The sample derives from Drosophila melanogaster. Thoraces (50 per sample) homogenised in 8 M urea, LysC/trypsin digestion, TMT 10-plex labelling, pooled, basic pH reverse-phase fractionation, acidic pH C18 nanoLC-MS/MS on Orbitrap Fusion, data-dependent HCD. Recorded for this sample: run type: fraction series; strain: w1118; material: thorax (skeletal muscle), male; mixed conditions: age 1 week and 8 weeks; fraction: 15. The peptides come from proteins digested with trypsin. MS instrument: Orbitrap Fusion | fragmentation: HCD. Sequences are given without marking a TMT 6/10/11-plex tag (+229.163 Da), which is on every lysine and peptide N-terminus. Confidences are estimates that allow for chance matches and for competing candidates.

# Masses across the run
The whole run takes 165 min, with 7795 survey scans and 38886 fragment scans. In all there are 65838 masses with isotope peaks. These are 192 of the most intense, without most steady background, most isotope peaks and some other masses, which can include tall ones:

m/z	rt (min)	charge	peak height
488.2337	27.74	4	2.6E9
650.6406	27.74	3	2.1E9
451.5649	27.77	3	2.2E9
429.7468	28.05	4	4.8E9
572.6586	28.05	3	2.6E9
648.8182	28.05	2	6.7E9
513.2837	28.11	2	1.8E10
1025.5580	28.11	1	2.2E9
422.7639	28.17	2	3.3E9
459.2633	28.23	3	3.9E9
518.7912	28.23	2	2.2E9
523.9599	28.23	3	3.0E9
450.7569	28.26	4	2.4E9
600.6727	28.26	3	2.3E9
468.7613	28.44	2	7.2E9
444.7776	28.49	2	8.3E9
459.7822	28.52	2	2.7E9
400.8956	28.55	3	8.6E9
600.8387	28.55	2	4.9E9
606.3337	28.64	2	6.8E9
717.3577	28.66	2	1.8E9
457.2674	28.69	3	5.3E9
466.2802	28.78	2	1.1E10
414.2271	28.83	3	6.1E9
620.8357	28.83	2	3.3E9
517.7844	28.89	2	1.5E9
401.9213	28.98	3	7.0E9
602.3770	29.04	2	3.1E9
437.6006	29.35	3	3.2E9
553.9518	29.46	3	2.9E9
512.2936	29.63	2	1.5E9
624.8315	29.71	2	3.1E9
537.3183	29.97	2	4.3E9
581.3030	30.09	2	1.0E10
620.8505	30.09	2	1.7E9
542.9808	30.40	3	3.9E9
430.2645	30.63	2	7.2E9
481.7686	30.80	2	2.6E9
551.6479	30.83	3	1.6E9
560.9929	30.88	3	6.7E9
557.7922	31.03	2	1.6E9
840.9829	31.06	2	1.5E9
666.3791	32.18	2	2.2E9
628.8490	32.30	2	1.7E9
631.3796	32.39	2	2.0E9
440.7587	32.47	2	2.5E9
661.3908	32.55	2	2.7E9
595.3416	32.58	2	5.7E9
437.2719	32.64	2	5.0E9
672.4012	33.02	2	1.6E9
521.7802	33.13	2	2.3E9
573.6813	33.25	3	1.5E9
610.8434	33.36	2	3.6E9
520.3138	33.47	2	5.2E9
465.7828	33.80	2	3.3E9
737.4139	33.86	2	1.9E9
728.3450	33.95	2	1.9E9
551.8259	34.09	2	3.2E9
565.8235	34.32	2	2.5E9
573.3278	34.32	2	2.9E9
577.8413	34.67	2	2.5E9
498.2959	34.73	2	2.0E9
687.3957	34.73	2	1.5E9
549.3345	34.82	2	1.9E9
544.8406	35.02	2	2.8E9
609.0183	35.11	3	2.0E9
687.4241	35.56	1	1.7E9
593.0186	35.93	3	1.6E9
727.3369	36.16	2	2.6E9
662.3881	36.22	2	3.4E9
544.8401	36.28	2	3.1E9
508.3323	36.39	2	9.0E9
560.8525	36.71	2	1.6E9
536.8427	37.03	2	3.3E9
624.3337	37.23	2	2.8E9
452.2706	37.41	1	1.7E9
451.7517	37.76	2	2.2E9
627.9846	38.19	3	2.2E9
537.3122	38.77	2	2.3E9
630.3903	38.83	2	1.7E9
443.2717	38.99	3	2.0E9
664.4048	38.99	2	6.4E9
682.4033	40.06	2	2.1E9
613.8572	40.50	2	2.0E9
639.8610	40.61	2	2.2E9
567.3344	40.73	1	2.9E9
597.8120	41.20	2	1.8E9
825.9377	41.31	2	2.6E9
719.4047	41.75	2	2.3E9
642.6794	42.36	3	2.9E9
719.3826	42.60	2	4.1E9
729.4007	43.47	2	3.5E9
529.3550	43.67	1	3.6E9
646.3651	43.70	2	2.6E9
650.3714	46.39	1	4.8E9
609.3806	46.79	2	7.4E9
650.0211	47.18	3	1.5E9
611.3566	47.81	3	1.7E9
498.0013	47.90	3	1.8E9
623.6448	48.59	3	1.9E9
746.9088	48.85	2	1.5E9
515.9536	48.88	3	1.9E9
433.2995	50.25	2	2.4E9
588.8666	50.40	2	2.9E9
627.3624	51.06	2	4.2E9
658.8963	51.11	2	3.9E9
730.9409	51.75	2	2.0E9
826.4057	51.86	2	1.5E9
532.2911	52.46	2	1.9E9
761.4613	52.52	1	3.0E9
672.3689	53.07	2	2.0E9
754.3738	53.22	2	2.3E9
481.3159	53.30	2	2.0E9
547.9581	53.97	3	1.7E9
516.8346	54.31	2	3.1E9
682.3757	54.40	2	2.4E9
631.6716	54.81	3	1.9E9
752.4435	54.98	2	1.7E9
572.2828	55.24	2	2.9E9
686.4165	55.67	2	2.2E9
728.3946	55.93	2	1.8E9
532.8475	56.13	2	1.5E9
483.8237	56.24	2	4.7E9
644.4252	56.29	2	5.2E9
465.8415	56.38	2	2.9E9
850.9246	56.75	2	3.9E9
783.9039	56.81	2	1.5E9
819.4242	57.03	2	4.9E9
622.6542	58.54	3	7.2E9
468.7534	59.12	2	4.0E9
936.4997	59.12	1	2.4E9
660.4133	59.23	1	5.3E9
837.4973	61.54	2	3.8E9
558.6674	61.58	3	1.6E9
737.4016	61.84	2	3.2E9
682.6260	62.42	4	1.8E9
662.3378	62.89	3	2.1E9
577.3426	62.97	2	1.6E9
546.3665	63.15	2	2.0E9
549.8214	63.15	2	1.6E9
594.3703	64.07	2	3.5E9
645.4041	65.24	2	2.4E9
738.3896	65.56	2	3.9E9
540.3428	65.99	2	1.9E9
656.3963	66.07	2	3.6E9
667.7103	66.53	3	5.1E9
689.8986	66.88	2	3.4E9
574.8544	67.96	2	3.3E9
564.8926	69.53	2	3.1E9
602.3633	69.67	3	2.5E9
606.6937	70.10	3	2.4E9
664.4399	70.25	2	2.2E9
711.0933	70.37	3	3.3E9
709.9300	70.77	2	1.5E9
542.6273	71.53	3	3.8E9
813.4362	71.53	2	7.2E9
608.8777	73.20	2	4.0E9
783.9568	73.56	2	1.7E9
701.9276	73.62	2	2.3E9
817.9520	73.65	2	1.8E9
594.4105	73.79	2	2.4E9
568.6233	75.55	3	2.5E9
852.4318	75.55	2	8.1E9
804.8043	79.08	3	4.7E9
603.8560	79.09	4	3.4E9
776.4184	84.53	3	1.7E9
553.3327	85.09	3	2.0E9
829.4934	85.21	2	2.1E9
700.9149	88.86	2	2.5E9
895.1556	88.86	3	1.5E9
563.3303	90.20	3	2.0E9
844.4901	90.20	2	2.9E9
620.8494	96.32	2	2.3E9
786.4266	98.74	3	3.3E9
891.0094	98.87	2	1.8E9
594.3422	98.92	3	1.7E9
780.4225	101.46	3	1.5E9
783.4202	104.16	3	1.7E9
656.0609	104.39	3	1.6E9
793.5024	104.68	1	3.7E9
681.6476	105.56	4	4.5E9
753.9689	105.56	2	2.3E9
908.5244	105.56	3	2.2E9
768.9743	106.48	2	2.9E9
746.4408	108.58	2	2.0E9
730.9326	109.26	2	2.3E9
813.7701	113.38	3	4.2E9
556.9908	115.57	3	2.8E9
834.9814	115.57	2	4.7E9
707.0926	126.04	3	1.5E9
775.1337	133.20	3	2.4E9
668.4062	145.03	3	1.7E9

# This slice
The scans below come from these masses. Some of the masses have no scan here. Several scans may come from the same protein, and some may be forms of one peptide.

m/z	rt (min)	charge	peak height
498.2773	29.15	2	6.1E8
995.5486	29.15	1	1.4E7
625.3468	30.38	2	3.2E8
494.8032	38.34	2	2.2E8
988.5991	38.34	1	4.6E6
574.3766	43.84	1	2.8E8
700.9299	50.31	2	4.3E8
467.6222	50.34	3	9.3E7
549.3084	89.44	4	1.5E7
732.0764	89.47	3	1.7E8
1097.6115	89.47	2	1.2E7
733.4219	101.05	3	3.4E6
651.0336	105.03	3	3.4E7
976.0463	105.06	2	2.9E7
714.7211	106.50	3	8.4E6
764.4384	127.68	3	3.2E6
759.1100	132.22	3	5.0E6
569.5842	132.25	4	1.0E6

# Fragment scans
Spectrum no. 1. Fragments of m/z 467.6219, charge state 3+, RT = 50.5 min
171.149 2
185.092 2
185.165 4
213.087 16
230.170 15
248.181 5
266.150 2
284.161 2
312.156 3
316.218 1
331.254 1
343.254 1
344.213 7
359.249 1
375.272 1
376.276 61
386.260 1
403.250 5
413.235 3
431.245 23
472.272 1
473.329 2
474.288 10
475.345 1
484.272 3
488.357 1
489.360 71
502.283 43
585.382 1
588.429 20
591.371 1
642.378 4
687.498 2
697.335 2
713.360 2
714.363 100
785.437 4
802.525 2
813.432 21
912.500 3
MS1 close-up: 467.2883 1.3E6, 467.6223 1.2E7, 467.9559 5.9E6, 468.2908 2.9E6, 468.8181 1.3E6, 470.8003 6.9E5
Candidate sequences:
1. NSAPDVVIK | confident
Ion assignments: int. PD-CO = 185.09; int. PD = 213.09; tag ion = 230.17; int. PDV = 312.16; a1 = 316.22; b1 = 344.21; y1-NH3 = 359.25; y1 = 376.28; a2 = 403.25; b2-H2O = 413.24; b2 = 431.25; a3 = 474.29; b3-H2O = 484.27; y2 = 489.36; b3 = 502.28; y3 = 588.43; y4 = 687.50; b5-NH3 = 697.34; b5 = 714.36; a6 = 785.44; y5 = 802.53; b6 = 813.43; b7 = 912.50

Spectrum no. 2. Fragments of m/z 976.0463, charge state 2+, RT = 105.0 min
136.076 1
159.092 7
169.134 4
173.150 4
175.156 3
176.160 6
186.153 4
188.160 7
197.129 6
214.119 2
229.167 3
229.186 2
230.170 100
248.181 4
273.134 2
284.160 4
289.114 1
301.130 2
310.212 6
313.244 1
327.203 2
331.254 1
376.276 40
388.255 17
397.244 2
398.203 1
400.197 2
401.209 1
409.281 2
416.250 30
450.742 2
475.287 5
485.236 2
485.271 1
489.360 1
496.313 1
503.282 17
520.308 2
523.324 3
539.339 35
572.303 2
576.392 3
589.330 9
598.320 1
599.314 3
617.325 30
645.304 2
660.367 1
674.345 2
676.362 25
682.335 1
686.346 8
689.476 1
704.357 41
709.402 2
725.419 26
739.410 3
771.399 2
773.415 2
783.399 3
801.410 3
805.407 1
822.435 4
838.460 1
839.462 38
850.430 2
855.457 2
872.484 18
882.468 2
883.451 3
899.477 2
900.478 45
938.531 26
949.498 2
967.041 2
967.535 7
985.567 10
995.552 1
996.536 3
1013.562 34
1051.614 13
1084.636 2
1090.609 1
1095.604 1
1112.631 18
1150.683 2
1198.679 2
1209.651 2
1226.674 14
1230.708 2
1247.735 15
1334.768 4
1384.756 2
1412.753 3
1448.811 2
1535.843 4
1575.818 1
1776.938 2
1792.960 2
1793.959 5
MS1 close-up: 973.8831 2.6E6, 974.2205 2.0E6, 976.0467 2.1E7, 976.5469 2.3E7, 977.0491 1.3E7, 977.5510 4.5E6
Candidate sequences:
1. WSNSPVIVNWYK | confident
Ion assignments: Imm-Y = 136.08; Imm-W = 159.09; int. PV-CO = 169.13; int. PV = 197.13; int. VN = 214.12; tag ion = 230.17; int. NW-CO = 273.13; int. SPV = 284.16; int. SNS = 289.11; int. NW = 301.13; int. PVI = 310.21; int. IVN = 327.20; y1 = 376.28; a1 = 388.26; int. SPVI = 397.24; int. NSPV = 398.20; int. VNW = 400.20; int. PVIV = 409.28; b1 = 416.25; a2 = 475.29; b2-H2O = 485.27; b2 = 503.28; int. PVIVN = 523.32; y2 = 539.34; a3 = 589.33; b3-H2O = 599.31; b3 = 617.33; a4 = 676.36; b4-H2O = 686.35; b4 = 704.36; int. PVIVNW = 709.40; y3 = 725.42; a5 = 773.42; b5-H2O = 783.40; b5 = 801.41; y4-NH3 = 822.44; y4 = 839.46; a6 = 872.48; b6-H2O = 882.47; b6-NH3 = 883.45; b6 = 900.48; y5 = 938.53; prec-H2O++ = 967.04; prec-NH3++ = 967.54; a7 = 985.57; b7-H2O = 995.55; b7-NH3 = 996.54; b7 = 1013.56; y6 = 1051.61; a8 = 1084.64; b8-NH3 = 1095.60; b8 = 1112.63; y7 = 1150.68; a9 = 1198.68; b9-NH3 = 1209.65; b9 = 1226.67; y8-NH3 = 1230.71; y8 = 1247.74; y9 = 1334.77; a10 = 1384.76; b10 = 1412.75; y10 = 1448.81; y11 = 1535.84; b11 = 1575.82

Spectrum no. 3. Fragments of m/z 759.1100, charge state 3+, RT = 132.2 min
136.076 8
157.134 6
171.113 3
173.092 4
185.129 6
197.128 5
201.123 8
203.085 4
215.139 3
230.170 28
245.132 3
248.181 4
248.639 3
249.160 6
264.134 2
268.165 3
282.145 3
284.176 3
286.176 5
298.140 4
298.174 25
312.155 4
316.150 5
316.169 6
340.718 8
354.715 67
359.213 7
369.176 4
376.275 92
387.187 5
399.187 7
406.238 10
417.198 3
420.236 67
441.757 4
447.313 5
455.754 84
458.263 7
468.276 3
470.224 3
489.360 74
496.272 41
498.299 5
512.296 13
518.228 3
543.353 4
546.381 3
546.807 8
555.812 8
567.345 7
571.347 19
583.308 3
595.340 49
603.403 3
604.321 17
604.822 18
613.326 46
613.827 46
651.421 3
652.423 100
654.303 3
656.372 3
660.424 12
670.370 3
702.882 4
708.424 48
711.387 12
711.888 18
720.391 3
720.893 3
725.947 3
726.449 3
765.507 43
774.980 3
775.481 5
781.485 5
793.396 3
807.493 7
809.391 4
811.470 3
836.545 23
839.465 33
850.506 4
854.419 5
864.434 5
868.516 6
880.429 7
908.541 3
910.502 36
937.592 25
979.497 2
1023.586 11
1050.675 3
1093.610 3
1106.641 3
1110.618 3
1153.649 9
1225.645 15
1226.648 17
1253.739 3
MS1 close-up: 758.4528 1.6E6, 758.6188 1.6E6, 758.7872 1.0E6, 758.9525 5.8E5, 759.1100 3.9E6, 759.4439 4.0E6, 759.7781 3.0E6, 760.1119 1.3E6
Candidate sequences:
1. EHVLMALSDITAIYIK | confident
Ion assignments: Imm-Y = 136.08; int. AL-CO = 157.13; int. TA = 173.09; int. AL = 185.13; int. IT-H2O = 197.13; int. LS = 201.12; int. MA = 203.09; int. IT = 215.14; tag ion = 230.17; int. LM = 245.13; b2++ = 248.64; int. ITA-H2O = 268.17; int. ITA = 286.18; int. LSD-H2O = 298.14; b3++ = 298.17; int. LSD = 316.15; int. LMA = 316.17; b4++ = 354.72; b1 = 359.21; y1 = 376.28; int. ALSD = 387.19; int. SDIT = 417.20; b5++ = 420.24; b6++ = 455.75; a2 = 468.28; y2 = 489.36; b2 = 496.27; b7++ = 512.30; b8-H2O++ = 546.81; b8++ = 555.81; a3 = 567.35; b3 = 595.34; b9-H2O++ = 604.32; b9-H2O++ iso1 = 604.82; b9++ = 613.33; b9++ iso1 = 613.83; y3 = 652.42; b4 = 708.42; b11-H2O++ = 711.39; b11-H2O++ iso1 = 711.89; b11++ = 720.39; b11++ iso1 = 720.89; y4 = 765.51; a5 = 811.47; y5 = 836.55; b5 = 839.47; b6 = 910.50; y6 = 937.59; b7 = 1023.59; y7 = 1050.68; b8 = 1110.62; b9 = 1225.65; b9 iso1 = 1226.65

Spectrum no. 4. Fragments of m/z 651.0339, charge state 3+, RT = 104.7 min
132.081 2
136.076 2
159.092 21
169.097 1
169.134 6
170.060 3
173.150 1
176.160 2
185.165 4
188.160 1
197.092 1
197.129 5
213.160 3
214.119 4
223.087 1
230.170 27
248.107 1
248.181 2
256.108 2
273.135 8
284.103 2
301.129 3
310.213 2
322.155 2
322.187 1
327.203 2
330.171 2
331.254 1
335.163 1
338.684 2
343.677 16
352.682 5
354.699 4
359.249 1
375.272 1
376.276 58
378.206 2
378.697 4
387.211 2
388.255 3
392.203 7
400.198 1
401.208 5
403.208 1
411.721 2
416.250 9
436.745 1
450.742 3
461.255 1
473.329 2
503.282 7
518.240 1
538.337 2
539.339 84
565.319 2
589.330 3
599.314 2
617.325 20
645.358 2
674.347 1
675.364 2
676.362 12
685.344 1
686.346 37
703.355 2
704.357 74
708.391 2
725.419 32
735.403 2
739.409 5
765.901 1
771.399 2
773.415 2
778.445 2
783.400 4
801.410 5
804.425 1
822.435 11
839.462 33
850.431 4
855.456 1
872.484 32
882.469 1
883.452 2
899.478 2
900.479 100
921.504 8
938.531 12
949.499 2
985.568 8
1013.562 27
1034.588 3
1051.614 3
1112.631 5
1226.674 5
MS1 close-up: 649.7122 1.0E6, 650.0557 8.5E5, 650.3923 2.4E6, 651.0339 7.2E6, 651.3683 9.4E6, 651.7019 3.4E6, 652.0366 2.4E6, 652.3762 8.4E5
The same neutral mass as scan 2, in a different charge state and at about the same time. The peaks in common include that scan's b8, b9, y1, y2, y3, y4, y5 and y6.
Candidate sequences:
1. WSNSPVIVNWYK | confident
Ion assignments: Imm-Y = 136.08; Imm-W = 159.09; int. PV-CO = 169.13; int. VI-CO = 185.17; int. PV = 197.13; int. VI = 213.16; int. VN = 214.12; tag ion = 230.17; int. NW-CO = 273.14; int. NW = 301.13; int. PVI = 310.21; int. IVN = 327.20; y3-NH3++ = 354.70; y1-NH3 = 359.25; y1 = 376.28; a1 = 388.26; int. VNW = 400.20; y4-NH3++ = 411.72; b1 = 416.25; y5-NH3++ = 461.26; b2 = 503.28; y2 = 539.34; a3 = 589.33; b3-H2O = 599.31; b3 = 617.33; prec-NH3+++ = 645.36; a4 = 676.36; b4-H2O = 686.35; b4 = 704.36; y3-NH3 = 708.39; y3 = 725.42; a5 = 773.42; b5-H2O = 783.40; b5 = 801.41; y4-NH3 = 822.44; y4 = 839.46; a6 = 872.48; b6-H2O = 882.47; b6-NH3 = 883.45; b6 = 900.48; y5-NH3 = 921.50; y5 = 938.53; a7 = 985.57; b7 = 1013.56; y6-NH3 = 1034.59; y6 = 1051.61; b8 = 1112.63; b9 = 1226.67

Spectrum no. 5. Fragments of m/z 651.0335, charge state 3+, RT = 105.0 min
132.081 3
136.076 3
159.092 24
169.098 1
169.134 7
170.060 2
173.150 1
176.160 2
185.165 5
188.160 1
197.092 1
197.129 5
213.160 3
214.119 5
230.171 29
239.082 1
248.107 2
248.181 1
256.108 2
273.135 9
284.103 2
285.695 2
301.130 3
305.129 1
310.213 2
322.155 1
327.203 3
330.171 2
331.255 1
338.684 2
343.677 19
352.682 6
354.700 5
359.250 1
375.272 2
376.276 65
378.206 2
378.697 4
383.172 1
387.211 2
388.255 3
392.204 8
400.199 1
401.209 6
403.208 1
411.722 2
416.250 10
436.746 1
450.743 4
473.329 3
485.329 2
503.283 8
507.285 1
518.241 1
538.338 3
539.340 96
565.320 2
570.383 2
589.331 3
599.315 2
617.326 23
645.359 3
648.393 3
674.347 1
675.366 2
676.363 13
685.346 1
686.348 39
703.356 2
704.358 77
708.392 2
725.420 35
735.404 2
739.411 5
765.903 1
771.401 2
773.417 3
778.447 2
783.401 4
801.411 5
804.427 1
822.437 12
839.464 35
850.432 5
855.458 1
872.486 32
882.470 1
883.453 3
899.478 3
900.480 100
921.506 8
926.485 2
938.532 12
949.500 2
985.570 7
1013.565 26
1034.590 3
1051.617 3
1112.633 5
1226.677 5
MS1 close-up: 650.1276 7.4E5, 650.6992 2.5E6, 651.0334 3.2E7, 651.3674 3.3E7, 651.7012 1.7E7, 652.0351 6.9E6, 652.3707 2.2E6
Same neutral mass as scan 2, at another charge and at about the same time. Recurring here: that scan's b8, b9, y1, y2, y3, y4, y5 and y6.
Candidate sequences:
1. WSNSPVIVNWYK | confident
Ion assignments: Imm-Y = 136.08; Imm-W = 159.09; int. PV-CO = 169.13; int. VI-CO = 185.17; int. PV = 197.13; int. VI = 213.16; int. VN = 214.12; tag ion = 230.17; int. NW-CO = 273.14; int. NW = 301.13; int. PVI = 310.21; int. IVN = 327.20; y3-NH3++ = 354.70; y1-NH3 = 359.25; y1 = 376.28; a1 = 388.26; int. VNW = 400.20; y4-NH3++ = 411.72; b1 = 416.25; b2 = 503.28; y2 = 539.34; a3 = 589.33; b3-H2O = 599.32; b3 = 617.33; prec-NH3+++ = 645.36; a4 = 676.36; b4-H2O = 686.35; b4 = 704.36; y3-NH3 = 708.39; y3 = 725.42; a5 = 773.42; b5-H2O = 783.40; b5 = 801.41; y4-NH3 = 822.44; y4 = 839.46; a6 = 872.49; b6-H2O = 882.47; b6-NH3 = 883.45; b6 = 900.48; y5-NH3 = 921.51; y5 = 938.53; a7 = 985.57; b7 = 1013.57; y6-NH3 = 1034.59; y6 = 1051.62; b8 = 1112.63; b9 = 1226.68

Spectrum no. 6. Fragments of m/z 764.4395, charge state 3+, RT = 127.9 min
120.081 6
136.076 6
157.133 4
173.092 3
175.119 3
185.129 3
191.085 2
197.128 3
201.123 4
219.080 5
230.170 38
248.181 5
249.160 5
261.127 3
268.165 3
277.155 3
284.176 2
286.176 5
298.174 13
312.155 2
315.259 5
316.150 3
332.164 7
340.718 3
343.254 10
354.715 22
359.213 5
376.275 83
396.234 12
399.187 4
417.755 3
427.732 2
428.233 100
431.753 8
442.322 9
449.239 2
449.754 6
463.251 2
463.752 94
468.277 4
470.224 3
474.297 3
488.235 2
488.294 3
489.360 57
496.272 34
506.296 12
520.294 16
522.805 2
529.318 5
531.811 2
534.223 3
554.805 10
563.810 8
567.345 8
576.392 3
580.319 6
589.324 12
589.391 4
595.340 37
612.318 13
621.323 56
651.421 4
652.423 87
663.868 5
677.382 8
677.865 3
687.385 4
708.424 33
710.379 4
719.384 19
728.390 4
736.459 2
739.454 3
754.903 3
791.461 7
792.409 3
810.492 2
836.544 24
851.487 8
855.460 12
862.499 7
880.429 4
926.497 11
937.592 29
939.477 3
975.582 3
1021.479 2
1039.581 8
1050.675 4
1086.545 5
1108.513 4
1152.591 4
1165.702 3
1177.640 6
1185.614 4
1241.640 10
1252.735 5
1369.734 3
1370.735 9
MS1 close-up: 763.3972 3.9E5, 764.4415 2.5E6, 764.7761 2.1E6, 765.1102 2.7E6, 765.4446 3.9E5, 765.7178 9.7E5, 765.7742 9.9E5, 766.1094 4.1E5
Relative to scan 3, this peptide measures about 15.99 Da heavier. The peaks in common include scan 3's b4, b4++, y1, y2, y3, y5, y6 and y7. Moved by the same mass, divided by the ion's charge: scan 3's b5 to 855.46, b5++ to 428.23, b6 to 926.50, b6++ to 463.75, b7 to 1039.58.
Candidate sequences:
1. EHVLM(+15.99)ALSDITAIYIK | confident
Ion assignments: Imm-Y = 136.08; int. AL-CO = 157.13; int. TA = 173.09; int. AL = 185.13; int. M(+15.99)A-CO = 191.09; int. LS = 201.12; int. M(+15.99)A = 219.08; tag ion = 230.17; int. IY-CO = 249.16; int. LM(+15.99) = 261.13; int. ITA-H2O = 268.17; int. IY = 277.16; int. ITA = 286.18; b3++ = 298.17; int. LSD = 316.15; int. LM(+15.99)A = 332.16; b4++ = 354.72; b1 = 359.21; y1 = 376.28; b5++ = 428.23; int. TAIY = 449.24; b6++ = 463.75; a2 = 468.28; y2 = 489.36; b2 = 496.27; b7++ = 520.29; b8-H2O++ = 554.81; b8++ = 563.81; a3 = 567.35; b3 = 595.34; b9-H2O++ = 612.32; b9++ = 621.32; y3 = 652.42; b10++ = 677.87; b4 = 708.42; b11-H2O++ = 719.38; b11++ = 728.39; b12-H2O++ = 754.90; b5-CH4SO = 791.46; y5 = 836.54; b5 = 855.46; b6-CH4SO = 862.50; b6 = 926.50; y6 = 937.59; b7-CH4SO = 975.58; b7 = 1039.58; y7 = 1050.68; y8 = 1165.70; b9-CH4SO = 1177.64; b9 = 1241.64; y9 = 1252.74

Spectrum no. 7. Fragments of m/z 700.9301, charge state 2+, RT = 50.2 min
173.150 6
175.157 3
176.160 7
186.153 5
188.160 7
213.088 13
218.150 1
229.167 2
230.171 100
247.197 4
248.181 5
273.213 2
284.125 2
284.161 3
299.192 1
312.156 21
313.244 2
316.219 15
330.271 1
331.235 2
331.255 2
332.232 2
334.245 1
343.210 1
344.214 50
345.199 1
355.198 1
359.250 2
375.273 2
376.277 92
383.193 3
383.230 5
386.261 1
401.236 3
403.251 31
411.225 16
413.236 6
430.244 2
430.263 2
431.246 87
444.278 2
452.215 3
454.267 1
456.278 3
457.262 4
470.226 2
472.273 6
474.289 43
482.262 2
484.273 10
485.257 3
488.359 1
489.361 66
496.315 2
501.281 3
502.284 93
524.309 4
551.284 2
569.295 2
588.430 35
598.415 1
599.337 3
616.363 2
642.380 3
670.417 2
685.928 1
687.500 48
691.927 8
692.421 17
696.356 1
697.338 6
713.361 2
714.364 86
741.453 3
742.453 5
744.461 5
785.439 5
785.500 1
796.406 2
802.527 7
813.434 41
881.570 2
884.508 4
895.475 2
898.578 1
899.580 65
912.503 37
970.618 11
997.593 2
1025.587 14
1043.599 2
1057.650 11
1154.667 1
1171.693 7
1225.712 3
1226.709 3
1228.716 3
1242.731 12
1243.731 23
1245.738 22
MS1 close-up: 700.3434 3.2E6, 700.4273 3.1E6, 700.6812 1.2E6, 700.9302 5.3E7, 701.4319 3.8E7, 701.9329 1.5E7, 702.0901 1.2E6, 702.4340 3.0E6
The same neutral mass as scan 1, at another charge and at about the same time. Recurring here: scan 1's b5, b6, b7, y1, y2, y3, y4 and y5.
Candidate sequences:
1. NSAPDVVIK | confident
Ion assignments: int. PD = 213.09; tag ion = 230.17; int. APD = 284.13; int. PDV = 312.16; a1 = 316.22; b1 = 344.21; y1-NH3 = 359.25; y1 = 376.28; int. APDV = 383.19; a2 = 403.25; int. PDVV = 411.23; b2-H2O = 413.24; b2 = 431.25; a3 = 474.29; b3-H2O = 484.27; b3-NH3 = 485.26; y2 = 489.36; b3 = 502.28; int. PDVVI = 524.31; y3 = 588.43; b4 = 599.34; y4 = 687.50; prec-H2O++ = 691.93; prec-NH3++ = 692.42; b5-H2O = 696.36; b5-NH3 = 697.34; b5 = 714.36; a6 = 785.44; y5-NH3 = 785.50; b6-NH3 = 796.41; y5 = 802.53; b6 = 813.43; y6-H2O = 881.57; a7 = 884.51; b7-NH3 = 895.48; y6 = 899.58; b7 = 912.50; y7 = 970.62; a8 = 997.59; b8 = 1025.59; y8 = 1057.65

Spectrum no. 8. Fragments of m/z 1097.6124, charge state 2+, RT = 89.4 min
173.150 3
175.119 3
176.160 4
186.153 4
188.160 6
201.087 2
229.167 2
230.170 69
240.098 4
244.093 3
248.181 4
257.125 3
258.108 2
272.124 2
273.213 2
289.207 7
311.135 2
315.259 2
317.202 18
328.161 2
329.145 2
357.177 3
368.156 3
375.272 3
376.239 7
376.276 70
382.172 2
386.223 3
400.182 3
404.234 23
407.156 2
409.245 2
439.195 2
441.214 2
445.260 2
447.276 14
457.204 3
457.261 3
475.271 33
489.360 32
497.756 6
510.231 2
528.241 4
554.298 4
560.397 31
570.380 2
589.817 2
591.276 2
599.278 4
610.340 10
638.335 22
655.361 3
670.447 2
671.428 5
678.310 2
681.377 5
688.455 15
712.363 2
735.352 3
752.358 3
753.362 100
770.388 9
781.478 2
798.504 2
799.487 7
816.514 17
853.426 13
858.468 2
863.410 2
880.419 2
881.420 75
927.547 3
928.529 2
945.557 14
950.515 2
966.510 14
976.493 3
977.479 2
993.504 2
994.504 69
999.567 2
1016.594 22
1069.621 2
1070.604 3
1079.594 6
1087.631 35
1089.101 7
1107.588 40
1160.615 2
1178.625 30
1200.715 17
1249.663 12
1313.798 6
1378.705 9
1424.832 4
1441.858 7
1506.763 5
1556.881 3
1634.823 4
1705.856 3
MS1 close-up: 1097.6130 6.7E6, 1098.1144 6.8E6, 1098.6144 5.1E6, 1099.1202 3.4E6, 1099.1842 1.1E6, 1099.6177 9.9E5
Candidate sequences:
1. SSAYDQLIAAEQQAIK | confident
Ion assignments: int. AE = 201.09; tag ion = 230.17; int. EQ-H2O = 240.10; int. DQ = 244.09; int. QQ = 257.13; int. EQ = 258.11; int. AAE = 272.12; a1 = 289.21; int. AEQ-H2O = 311.14; b1 = 317.20; int. QQA = 328.16; int. AEQ = 329.15; int. DQL = 357.18; a2 = 376.24; y1 = 376.28; b2-H2O = 386.22; int. AAEQ = 400.18; b2 = 404.23; int. YDQ = 407.16; a3 = 447.28; int. AEQQ = 457.20; b3-H2O = 457.26; b3 = 475.27; y2 = 489.36; y3 = 560.40; a4 = 610.34; b4 = 638.34; y4-H2O = 670.45; y4-NH3 = 671.43; y4 = 688.46; b5-H2O = 735.35; b5 = 753.36; y5-NH3 = 799.49; y5 = 816.51; a6 = 853.43; b6-H2O = 863.41; b6 = 881.42; y6-H2O = 927.55; y6-NH3 = 928.53; y6 = 945.56; a7 = 966.51; b7-H2O = 976.49; b7-NH3 = 977.48; b7 = 994.50; y7-NH3 = 999.57; y7 = 1016.59; y8-H2O = 1069.62; y8-NH3 = 1070.60; a8 = 1079.59; y8 = 1087.63; prec-NH3++ = 1089.10; b8 = 1107.59; b9-H2O = 1160.62; b9 = 1178.63; y9 = 1200.72; b10 = 1249.66; y10 = 1313.80; b11 = 1378.71; y11-NH3 = 1424.83; y11 = 1441.86; b12 = 1506.76; y12 = 1556.88; b13 = 1634.82; b14 = 1705.86

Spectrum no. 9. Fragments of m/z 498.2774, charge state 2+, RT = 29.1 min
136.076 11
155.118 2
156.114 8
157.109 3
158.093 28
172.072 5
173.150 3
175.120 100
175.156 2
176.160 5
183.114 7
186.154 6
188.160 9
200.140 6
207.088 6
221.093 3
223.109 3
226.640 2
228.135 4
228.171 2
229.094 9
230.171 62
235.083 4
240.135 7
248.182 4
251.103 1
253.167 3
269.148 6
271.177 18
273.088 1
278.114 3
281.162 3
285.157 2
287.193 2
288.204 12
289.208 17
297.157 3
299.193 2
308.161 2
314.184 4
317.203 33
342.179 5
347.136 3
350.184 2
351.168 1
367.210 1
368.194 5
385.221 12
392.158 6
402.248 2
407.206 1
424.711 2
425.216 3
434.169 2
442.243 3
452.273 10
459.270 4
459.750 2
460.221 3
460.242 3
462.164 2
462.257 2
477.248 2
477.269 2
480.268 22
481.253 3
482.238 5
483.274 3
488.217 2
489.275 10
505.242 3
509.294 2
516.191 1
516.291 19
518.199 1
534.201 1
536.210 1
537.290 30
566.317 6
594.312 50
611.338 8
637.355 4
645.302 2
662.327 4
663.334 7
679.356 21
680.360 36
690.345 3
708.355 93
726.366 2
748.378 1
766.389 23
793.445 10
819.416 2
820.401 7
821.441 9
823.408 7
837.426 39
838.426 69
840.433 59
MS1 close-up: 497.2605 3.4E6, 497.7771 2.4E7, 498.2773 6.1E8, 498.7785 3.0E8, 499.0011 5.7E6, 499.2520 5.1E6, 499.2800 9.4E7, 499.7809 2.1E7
Candidate sequences:
1. SYGGNLR | confident
Ion assignments: Imm-Y = 136.08; y1-H2O = 157.11; y1-NH3 = 158.09; int. GN = 172.07; y1 = 175.12; int. NL-CO = 200.14; int. YG = 221.09; int. NL = 228.14; int. GGN = 229.09; tag ion = 230.17; y2-NH3 = 271.18; int. YGG = 278.11; int. GNL = 285.16; y2 = 288.20; a1 = 289.21; b1 = 317.20; int. GGNL = 342.18; y3-NH3 = 385.22; int. YGGN = 392.16; y3 = 402.25; y4-NH3 = 442.24; a2 = 452.27; y4 = 459.27; b2-H2O = 462.26; b2 = 480.27; prec-H2O++ = 489.28; a3 = 509.29; y5 = 516.29; b3 = 537.29; a4 = 566.32; b4 = 594.31; y6-NH3 = 662.33; y6 = 679.36; a5 = 680.36; b5-H2O = 690.35; b5 = 708.36; a6 = 793.45; b6 = 821.44

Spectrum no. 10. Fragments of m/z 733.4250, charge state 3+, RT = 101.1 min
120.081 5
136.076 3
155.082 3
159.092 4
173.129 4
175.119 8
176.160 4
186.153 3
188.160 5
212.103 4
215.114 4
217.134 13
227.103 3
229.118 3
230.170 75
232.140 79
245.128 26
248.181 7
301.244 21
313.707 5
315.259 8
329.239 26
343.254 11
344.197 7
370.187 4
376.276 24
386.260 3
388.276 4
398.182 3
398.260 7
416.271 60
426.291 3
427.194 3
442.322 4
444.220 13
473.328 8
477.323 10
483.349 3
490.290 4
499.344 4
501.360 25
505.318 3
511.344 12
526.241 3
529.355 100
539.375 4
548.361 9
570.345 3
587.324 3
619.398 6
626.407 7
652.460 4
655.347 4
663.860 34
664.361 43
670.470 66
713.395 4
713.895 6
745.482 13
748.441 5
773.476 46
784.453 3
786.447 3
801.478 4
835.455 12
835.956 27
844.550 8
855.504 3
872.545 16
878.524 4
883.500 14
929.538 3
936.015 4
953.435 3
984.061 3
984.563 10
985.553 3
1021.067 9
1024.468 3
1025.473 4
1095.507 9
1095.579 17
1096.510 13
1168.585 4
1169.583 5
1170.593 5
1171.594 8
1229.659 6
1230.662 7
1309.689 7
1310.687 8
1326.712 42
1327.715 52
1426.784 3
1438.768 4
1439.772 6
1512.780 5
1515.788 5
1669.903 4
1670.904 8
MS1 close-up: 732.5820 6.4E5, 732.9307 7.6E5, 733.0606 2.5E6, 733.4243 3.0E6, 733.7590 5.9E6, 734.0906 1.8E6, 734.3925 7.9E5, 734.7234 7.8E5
Candidate sequences:
1. VSIPFVPGGWQKPDGR | confident
Ion assignments: Imm-F = 120.08; int. PG = 155.08; Imm-W = 159.09; y1 = 175.12; int. PGG = 212.10; y2-NH3 = 215.11; int. PF-CO = 217.13; tag ion = 230.17; y2 = 232.14; int. PF = 245.13; a1 = 301.24; b1 = 329.24; int. PFV = 344.20; a2 = 388.28; int. PGGW = 398.18; b2-H2O = 398.26; b2 = 416.27; y4-NH3 = 427.19; y4 = 444.22; a3 = 501.36; b3-H2O = 511.34; int. PGGWQ = 526.24; b3 = 529.36; int. KPD = 570.35; b4 = 626.41; y10-NH3++ = 655.35; y10++ = 663.86; y10++ iso1 = 664.36; y11++ = 713.40; y11++ iso1 = 713.90; a5 = 745.48; b5 = 773.48; y5-NH3 = 784.45; y5 = 801.48; y13++ = 835.46; a6 = 844.55; b6 = 872.55; int. PGGWQK = 883.50; y6 = 929.54; b14++ = 984.06; y9 = 1229.66; y9 iso1 = 1230.66; y10-NH3 = 1309.69; y10-NH3 iso1 = 1310.69; y10 = 1326.71; y10 iso1 = 1327.72; y13 = 1669.90

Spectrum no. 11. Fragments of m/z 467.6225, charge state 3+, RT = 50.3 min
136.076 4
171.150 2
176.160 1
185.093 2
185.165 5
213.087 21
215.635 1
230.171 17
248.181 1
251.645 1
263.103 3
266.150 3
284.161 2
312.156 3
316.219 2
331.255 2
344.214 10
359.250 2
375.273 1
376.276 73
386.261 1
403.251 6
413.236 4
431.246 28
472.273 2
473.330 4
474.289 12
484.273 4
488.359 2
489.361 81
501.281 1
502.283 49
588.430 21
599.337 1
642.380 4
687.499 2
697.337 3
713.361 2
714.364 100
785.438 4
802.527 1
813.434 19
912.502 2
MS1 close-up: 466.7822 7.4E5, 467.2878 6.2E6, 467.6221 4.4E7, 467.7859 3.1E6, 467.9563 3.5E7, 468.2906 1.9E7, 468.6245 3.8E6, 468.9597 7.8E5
Same neutral mass as scan 7, in a different charge state and at about the same time. The peaks in common include that scan's b5, b6, b7, y1, y2, y3, y4 and y5.
Candidate sequences:
1. NSAPDVVIK | confident
Ion assignments: int. PD-CO = 185.09; int. PD = 213.09; tag ion = 230.17; int. PDV = 312.16; a1 = 316.22; b1 = 344.21; y1-NH3 = 359.25; y1 = 376.28; a2 = 403.25; b2-H2O = 413.24; b2 = 431.25; a3 = 474.29; b3-H2O = 484.27; y2 = 489.36; b3 = 502.28; y3 = 588.43; b4 = 599.34; y4 = 687.50; b5-NH3 = 697.34; b5 = 714.36; a6 = 785.44; y5 = 802.53; b6 = 813.43; b7 = 912.50

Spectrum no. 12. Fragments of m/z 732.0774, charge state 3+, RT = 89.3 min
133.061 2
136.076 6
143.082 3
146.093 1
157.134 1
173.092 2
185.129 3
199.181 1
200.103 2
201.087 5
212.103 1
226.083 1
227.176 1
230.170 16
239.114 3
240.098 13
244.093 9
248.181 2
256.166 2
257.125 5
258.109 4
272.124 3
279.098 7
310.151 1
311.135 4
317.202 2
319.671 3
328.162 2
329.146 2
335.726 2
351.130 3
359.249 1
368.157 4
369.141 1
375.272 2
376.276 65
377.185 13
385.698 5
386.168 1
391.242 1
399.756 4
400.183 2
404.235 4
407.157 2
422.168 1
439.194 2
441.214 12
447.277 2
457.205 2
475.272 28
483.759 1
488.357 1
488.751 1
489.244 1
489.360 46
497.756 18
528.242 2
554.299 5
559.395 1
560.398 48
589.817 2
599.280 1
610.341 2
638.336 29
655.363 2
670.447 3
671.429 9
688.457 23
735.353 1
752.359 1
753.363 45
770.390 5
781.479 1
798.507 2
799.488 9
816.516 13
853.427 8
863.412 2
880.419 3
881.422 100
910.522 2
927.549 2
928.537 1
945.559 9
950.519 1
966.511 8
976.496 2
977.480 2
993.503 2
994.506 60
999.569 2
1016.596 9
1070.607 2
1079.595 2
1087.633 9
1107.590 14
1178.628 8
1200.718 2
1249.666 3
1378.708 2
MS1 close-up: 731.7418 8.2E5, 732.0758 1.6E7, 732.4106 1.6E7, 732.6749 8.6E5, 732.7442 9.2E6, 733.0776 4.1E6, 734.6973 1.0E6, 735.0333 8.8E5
The same neutral mass as scan 8, at another charge and at about the same time. Recurring here: scan 8's y2, y3, y4, y5, y6, y7, y8 and y9.
Candidate sequences:
1. SSAYDQLIAAEQQAIK | confident
Ion assignments: Imm-Y = 136.08; int. AA = 143.08; int. IA-CO = 157.13; int. AE-CO = 173.09; int. IA = 185.13; int. LI-CO = 199.18; int. QA = 200.10; int. AE = 201.09; int. LI = 227.18; tag ion = 230.17; int. EQ-H2O = 240.10; int. DQ = 244.09; int. IAA = 256.17; int. QQ = 257.13; int. EQ = 258.11; int. AAE = 272.12; int. YD = 279.10; int. AEQ-H2O = 311.14; b1 = 317.20; int. QQA = 328.16; int. AEQ = 329.15; y1-NH3 = 359.25; int. EQQ-H2O = 368.16; y1 = 376.28; int. EQQ = 386.17; int. AAEQ = 400.18; b2 = 404.24; int. YDQ = 407.16; a3 = 447.28; int. AEQQ = 457.21; b3 = 475.27; y2 = 489.36; y3 = 560.40; a4 = 610.34; b4 = 638.34; y4-H2O = 670.45; y4-NH3 = 671.43; y4 = 688.46; b5-H2O = 735.35; b5 = 753.36; y5-NH3 = 799.49; y5 = 816.52; a6 = 853.43; b6-H2O = 863.41; b6 = 881.42; y6-H2O = 927.55; y6-NH3 = 928.54; y6 = 945.56; a7 = 966.51; b7-H2O = 976.50; b7-NH3 = 977.48; b7 = 994.51; y7-NH3 = 999.57; y7 = 1016.60; y8-NH3 = 1070.61; a8 = 1079.60; y8 = 1087.63; b8 = 1107.59; b9 = 1178.63; y9 = 1200.72; b10 = 1249.67; b11 = 1378.71

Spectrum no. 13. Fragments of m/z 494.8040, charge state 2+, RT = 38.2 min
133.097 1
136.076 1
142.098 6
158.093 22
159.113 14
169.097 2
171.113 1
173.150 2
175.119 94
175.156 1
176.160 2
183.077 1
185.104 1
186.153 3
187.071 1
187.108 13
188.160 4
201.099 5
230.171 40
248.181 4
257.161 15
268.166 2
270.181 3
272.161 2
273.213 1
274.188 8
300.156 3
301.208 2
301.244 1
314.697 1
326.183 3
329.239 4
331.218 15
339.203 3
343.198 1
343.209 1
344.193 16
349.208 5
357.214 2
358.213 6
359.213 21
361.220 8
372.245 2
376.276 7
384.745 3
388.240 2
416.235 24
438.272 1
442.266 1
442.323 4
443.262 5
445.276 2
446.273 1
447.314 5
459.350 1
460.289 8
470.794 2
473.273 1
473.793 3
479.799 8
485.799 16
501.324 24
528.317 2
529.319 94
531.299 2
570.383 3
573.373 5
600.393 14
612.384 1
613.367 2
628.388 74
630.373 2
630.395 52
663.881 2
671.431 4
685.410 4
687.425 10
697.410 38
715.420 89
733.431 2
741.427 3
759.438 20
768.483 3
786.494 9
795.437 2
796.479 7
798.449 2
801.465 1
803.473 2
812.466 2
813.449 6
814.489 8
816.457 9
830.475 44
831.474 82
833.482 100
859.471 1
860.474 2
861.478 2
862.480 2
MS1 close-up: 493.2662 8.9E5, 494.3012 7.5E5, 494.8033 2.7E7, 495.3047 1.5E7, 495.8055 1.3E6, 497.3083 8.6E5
Candidate sequences:
1. EGLVSVR | probable
Ion assignments: y1-NH3 = 158.09; int. VS-CO = 159.11; int. VS-H2O = 169.10; int. GL = 171.11; y1 = 175.12; int. VS = 187.11; tag ion = 230.17; y2-NH3 = 257.16; int. GLV = 270.18; y2 = 274.19; a1 = 331.22; y3-H2O = 343.21; y3-NH3 = 344.19; int. GLVS = 357.21; b1 = 359.21; y3 = 361.22; a2 = 388.24; b2 = 416.24; y4-NH3 = 443.26; y4 = 460.29; prec-H2O++ = 485.80; a3 = 501.32; b3 = 529.32; y5 = 573.37; a4 = 600.39; y6-H2O = 612.38; y6-NH3 = 613.37; b4 = 628.39; y6 = 630.40; a5 = 687.43; b5-H2O = 697.41; b5 = 715.42; a6 = 786.49; b6-H2O = 796.48; b6 = 814.49

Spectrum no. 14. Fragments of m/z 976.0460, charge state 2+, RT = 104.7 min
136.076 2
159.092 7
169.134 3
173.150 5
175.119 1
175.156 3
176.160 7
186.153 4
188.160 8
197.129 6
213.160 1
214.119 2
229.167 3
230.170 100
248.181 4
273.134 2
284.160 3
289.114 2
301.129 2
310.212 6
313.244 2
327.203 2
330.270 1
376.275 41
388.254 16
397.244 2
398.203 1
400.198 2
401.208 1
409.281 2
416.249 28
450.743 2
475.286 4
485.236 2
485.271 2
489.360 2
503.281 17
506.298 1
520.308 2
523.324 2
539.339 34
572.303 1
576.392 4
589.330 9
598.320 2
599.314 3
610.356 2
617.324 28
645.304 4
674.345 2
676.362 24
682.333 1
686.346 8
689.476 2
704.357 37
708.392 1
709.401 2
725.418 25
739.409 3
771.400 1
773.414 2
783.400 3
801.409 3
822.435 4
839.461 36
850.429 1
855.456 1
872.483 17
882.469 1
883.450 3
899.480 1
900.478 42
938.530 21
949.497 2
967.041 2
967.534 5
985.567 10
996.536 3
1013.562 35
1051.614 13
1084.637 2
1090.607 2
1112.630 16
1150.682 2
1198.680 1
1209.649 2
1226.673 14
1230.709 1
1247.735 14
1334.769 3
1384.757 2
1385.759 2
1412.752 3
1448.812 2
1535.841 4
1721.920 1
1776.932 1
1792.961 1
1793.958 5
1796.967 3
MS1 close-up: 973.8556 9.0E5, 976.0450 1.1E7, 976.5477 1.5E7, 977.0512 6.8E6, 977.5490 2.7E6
The same precursor as scan 2 and at about the same time. Recurring here: scan 2's y4, y5, y6, y7, y8, y9, y10 and y11.
Candidate sequences:
1. WSNSPVIVNWYK | confident
Ion assignments: Imm-Y = 136.08; Imm-W = 159.09; int. PV-CO = 169.13; int. PV = 197.13; int. VI = 213.16; int. VN = 214.12; tag ion = 230.17; int. NW-CO = 273.13; int. SPV = 284.16; int. SNS = 289.11; int. NW = 301.13; int. PVI = 310.21; int. IVN = 327.20; y1 = 376.28; a1 = 388.25; int. SPVI = 397.24; int. NSPV = 398.20; int. VNW = 400.20; int. PVIV = 409.28; b1 = 416.25; a2 = 475.29; b2-H2O = 485.27; b2 = 503.28; int. PVIVN = 523.32; y2 = 539.34; a3 = 589.33; b3-H2O = 599.31; b3 = 617.32; a4 = 676.36; b4-H2O = 686.35; b4 = 704.36; y3-NH3 = 708.39; int. PVIVNW = 709.40; y3 = 725.42; a5 = 773.41; b5-H2O = 783.40; b5 = 801.41; y4-NH3 = 822.44; y4 = 839.46; a6 = 872.48; b6-H2O = 882.47; b6-NH3 = 883.45; b6 = 900.48; y5 = 938.53; prec-H2O++ = 967.04; prec-NH3++ = 967.53; a7 = 985.57; b7-NH3 = 996.54; b7 = 1013.56; y6 = 1051.61; a8 = 1084.64; b8 = 1112.63; y7 = 1150.68; a9 = 1198.68; b9-NH3 = 1209.65; b9 = 1226.67; y8-NH3 = 1230.71; y8 = 1247.74; y9 = 1334.77; a10 = 1384.76; a10 iso1 = 1385.76; b10 = 1412.75; y10 = 1448.81; y11 = 1535.84

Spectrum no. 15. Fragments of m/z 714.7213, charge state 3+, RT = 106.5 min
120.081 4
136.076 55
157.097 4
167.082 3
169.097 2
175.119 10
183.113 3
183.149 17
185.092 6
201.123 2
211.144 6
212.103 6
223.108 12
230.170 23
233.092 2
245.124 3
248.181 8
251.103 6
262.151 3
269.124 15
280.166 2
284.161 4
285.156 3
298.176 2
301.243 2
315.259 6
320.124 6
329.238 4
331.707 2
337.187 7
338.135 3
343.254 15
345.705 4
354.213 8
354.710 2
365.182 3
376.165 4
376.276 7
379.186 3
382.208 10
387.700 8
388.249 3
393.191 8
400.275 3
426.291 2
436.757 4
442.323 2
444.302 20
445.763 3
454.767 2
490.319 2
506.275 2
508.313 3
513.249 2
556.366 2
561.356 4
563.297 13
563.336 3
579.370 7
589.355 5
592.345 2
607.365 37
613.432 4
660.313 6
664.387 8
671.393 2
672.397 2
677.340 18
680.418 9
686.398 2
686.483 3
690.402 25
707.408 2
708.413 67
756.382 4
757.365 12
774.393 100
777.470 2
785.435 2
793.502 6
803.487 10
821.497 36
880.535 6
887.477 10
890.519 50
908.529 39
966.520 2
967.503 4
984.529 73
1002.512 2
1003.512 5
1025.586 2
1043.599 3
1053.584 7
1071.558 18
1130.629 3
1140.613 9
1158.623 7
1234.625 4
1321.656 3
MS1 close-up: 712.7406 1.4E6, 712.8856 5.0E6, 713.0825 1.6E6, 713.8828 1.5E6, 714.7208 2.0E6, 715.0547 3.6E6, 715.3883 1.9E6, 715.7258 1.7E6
Candidate sequences:
1. LTYTLSYSPLPNGIMSR | confident
Ion assignments: Imm-Y = 136.08; int. SP-CO = 157.10; int. SP-H2O = 167.08; y1 = 175.12; int. LS-H2O = 183.11; int. PL-CO = 183.15; int. SP = 185.09; int. LS = 201.12; int. PL = 211.14; int. PN = 212.10; int. SY-CO = 223.11; tag ion = 230.17; int. SY-H2O = 233.09; y2-NH3 = 245.12; int. SY = 251.10; y2 = 262.15; int. PNG = 269.12; int. SPL-H2O = 280.17; int. NGI = 285.16; int. SPL = 298.18; a1 = 315.26; int. SYS-H2O = 320.12; int. SYS = 338.14; b1 = 343.25; y3-NH3 = 376.17; y7-NH3++ = 379.19; int. LPNG = 382.21; y7++ = 387.70; y3 = 393.19; b2-H2O = 426.29; b2 = 444.30; y4 = 506.28; int. PNGIM = 513.25; y5 = 563.30; a3 = 579.37; b3-H2O = 589.36; int. PLPNGI = 592.35; b3 = 607.37; y6-NH3 = 660.31; y6 = 677.34; a4 = 680.42; b4-H2O = 690.40; b4 = 708.41; y7-H2O = 756.38; y7-NH3 = 757.37; y7 = 774.39; a5 = 793.50; b5-H2O = 803.49; b5 = 821.50; a6 = 880.54; y8 = 887.48; b6-H2O = 890.52; b6 = 908.53; y9-H2O = 966.52; y9-NH3 = 967.50; y9 = 984.53; b7-H2O = 1053.58; y10 = 1071.56; a8 = 1130.63; b8-H2O = 1140.61; b8 = 1158.62; y11 = 1234.63; y12 = 1321.66

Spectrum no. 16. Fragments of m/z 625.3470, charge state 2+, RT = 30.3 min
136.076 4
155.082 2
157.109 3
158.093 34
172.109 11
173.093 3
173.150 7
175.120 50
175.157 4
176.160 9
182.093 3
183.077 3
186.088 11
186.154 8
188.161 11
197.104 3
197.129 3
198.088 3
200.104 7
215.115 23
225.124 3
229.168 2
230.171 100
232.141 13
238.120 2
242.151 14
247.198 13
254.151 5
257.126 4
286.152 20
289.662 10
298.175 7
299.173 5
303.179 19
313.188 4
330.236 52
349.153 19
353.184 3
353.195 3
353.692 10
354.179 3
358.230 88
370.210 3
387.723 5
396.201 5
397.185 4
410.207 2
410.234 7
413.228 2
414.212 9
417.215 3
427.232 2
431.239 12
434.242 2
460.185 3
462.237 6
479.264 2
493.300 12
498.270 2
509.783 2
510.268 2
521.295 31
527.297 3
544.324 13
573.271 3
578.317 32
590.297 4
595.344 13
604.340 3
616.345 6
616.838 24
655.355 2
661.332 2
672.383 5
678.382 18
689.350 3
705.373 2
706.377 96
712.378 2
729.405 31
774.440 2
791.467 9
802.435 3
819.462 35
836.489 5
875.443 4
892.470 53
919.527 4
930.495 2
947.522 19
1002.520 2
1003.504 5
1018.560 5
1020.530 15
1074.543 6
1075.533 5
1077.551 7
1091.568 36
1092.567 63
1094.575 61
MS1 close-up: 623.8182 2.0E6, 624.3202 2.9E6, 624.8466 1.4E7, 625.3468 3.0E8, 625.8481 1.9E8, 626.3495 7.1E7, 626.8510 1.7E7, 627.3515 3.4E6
Candidate sequences:
1. QYGQLQAGR | confident
Ion assignments: Imm-Y = 136.08; y1-H2O = 157.11; y1-NH3 = 158.09; int. QA-CO = 172.11; y1 = 175.12; int. GQ = 186.09; int. QA = 200.10; y2-NH3 = 215.12; tag ion = 230.17; y2 = 232.14; int. QL = 242.15; int. QAG = 257.13; y3-NH3 = 286.15; int. GQL = 299.17; y3 = 303.18; int. LQA = 313.19; a1 = 330.24; int. YGQ = 349.15; b1 = 358.23; int. QLQ = 370.21; y4-H2O = 413.23; y4-NH3 = 414.21; int. GQLQ = 427.23; y4 = 431.24; int. YGQL = 462.24; a2 = 493.30; b2 = 521.30; y5-NH3 = 527.30; y5 = 544.32; b3 = 578.32; prec-H2O++ = 616.35; prec-NH3++ = 616.84; y6-NH3 = 655.36; y6 = 672.38; a4 = 678.38; b4-NH3 = 689.35; b4 = 706.38; y7-NH3 = 712.38; y7 = 729.41; a5 = 791.47; b5-NH3 = 802.44; b5 = 819.46; y8-NH3 = 875.44; y8 = 892.47; a6 = 919.53; b6-NH3 = 930.50; b6 = 947.52; b7 = 1018.56

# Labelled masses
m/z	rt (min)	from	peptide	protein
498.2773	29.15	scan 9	SYGGNLR	trol
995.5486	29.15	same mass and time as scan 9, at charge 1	SYGGNLR	trol
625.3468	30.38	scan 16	QYGQLQAGR	trol
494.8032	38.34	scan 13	EGLVSVR	Tudor-SN
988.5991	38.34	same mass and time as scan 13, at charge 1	EGLVSVR	Tudor-SN
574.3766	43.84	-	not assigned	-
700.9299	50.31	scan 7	NSAPDVVIK	trol
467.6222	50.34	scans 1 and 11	NSAPDVVIK	trol
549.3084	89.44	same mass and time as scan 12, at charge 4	SSAYDQLIAAEQQAIK	Tudor-SN
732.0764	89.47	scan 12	SSAYDQLIAAEQQAIK	Tudor-SN
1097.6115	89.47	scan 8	SSAYDQLIAAEQQAIK	Tudor-SN
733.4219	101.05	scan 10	VSIPFVPGGWQKPDGR	trol
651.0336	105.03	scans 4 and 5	WSNSPVIVNWYK	trol
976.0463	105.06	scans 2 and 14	WSNSPVIVNWYK	trol
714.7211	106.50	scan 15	LTYTLSYSPLPNGIMSR	trol
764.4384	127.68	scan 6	EHVLM(+15.99)ALSDITAIYIK	trol
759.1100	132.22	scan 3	EHVLMALSDITAIYIK	trol
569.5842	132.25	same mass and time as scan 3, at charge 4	EHVLMALSDITAIYIK	trol

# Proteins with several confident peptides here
- Scans 1, 2, 3, 4, 5, 6, 7, 9, 10, 11, 14, 15 and 16: 7 peptides of Terribly reduced optic lobes, isoform BD (trol, A0ACD4DAU3). These scans cover residues 1762-1768, 1808-1823, 2132-2157, 2200-2215, 2710-2721 and 3733-3741 of its 4489 residues.
- Scans 8, 12 and 13: 2 peptides of Staphylococcal nuclease domain-containing protein 1 (Tudor-SN, Q9W0S7). These scans cover residues 132-138 and 482-497 of its 926 residues.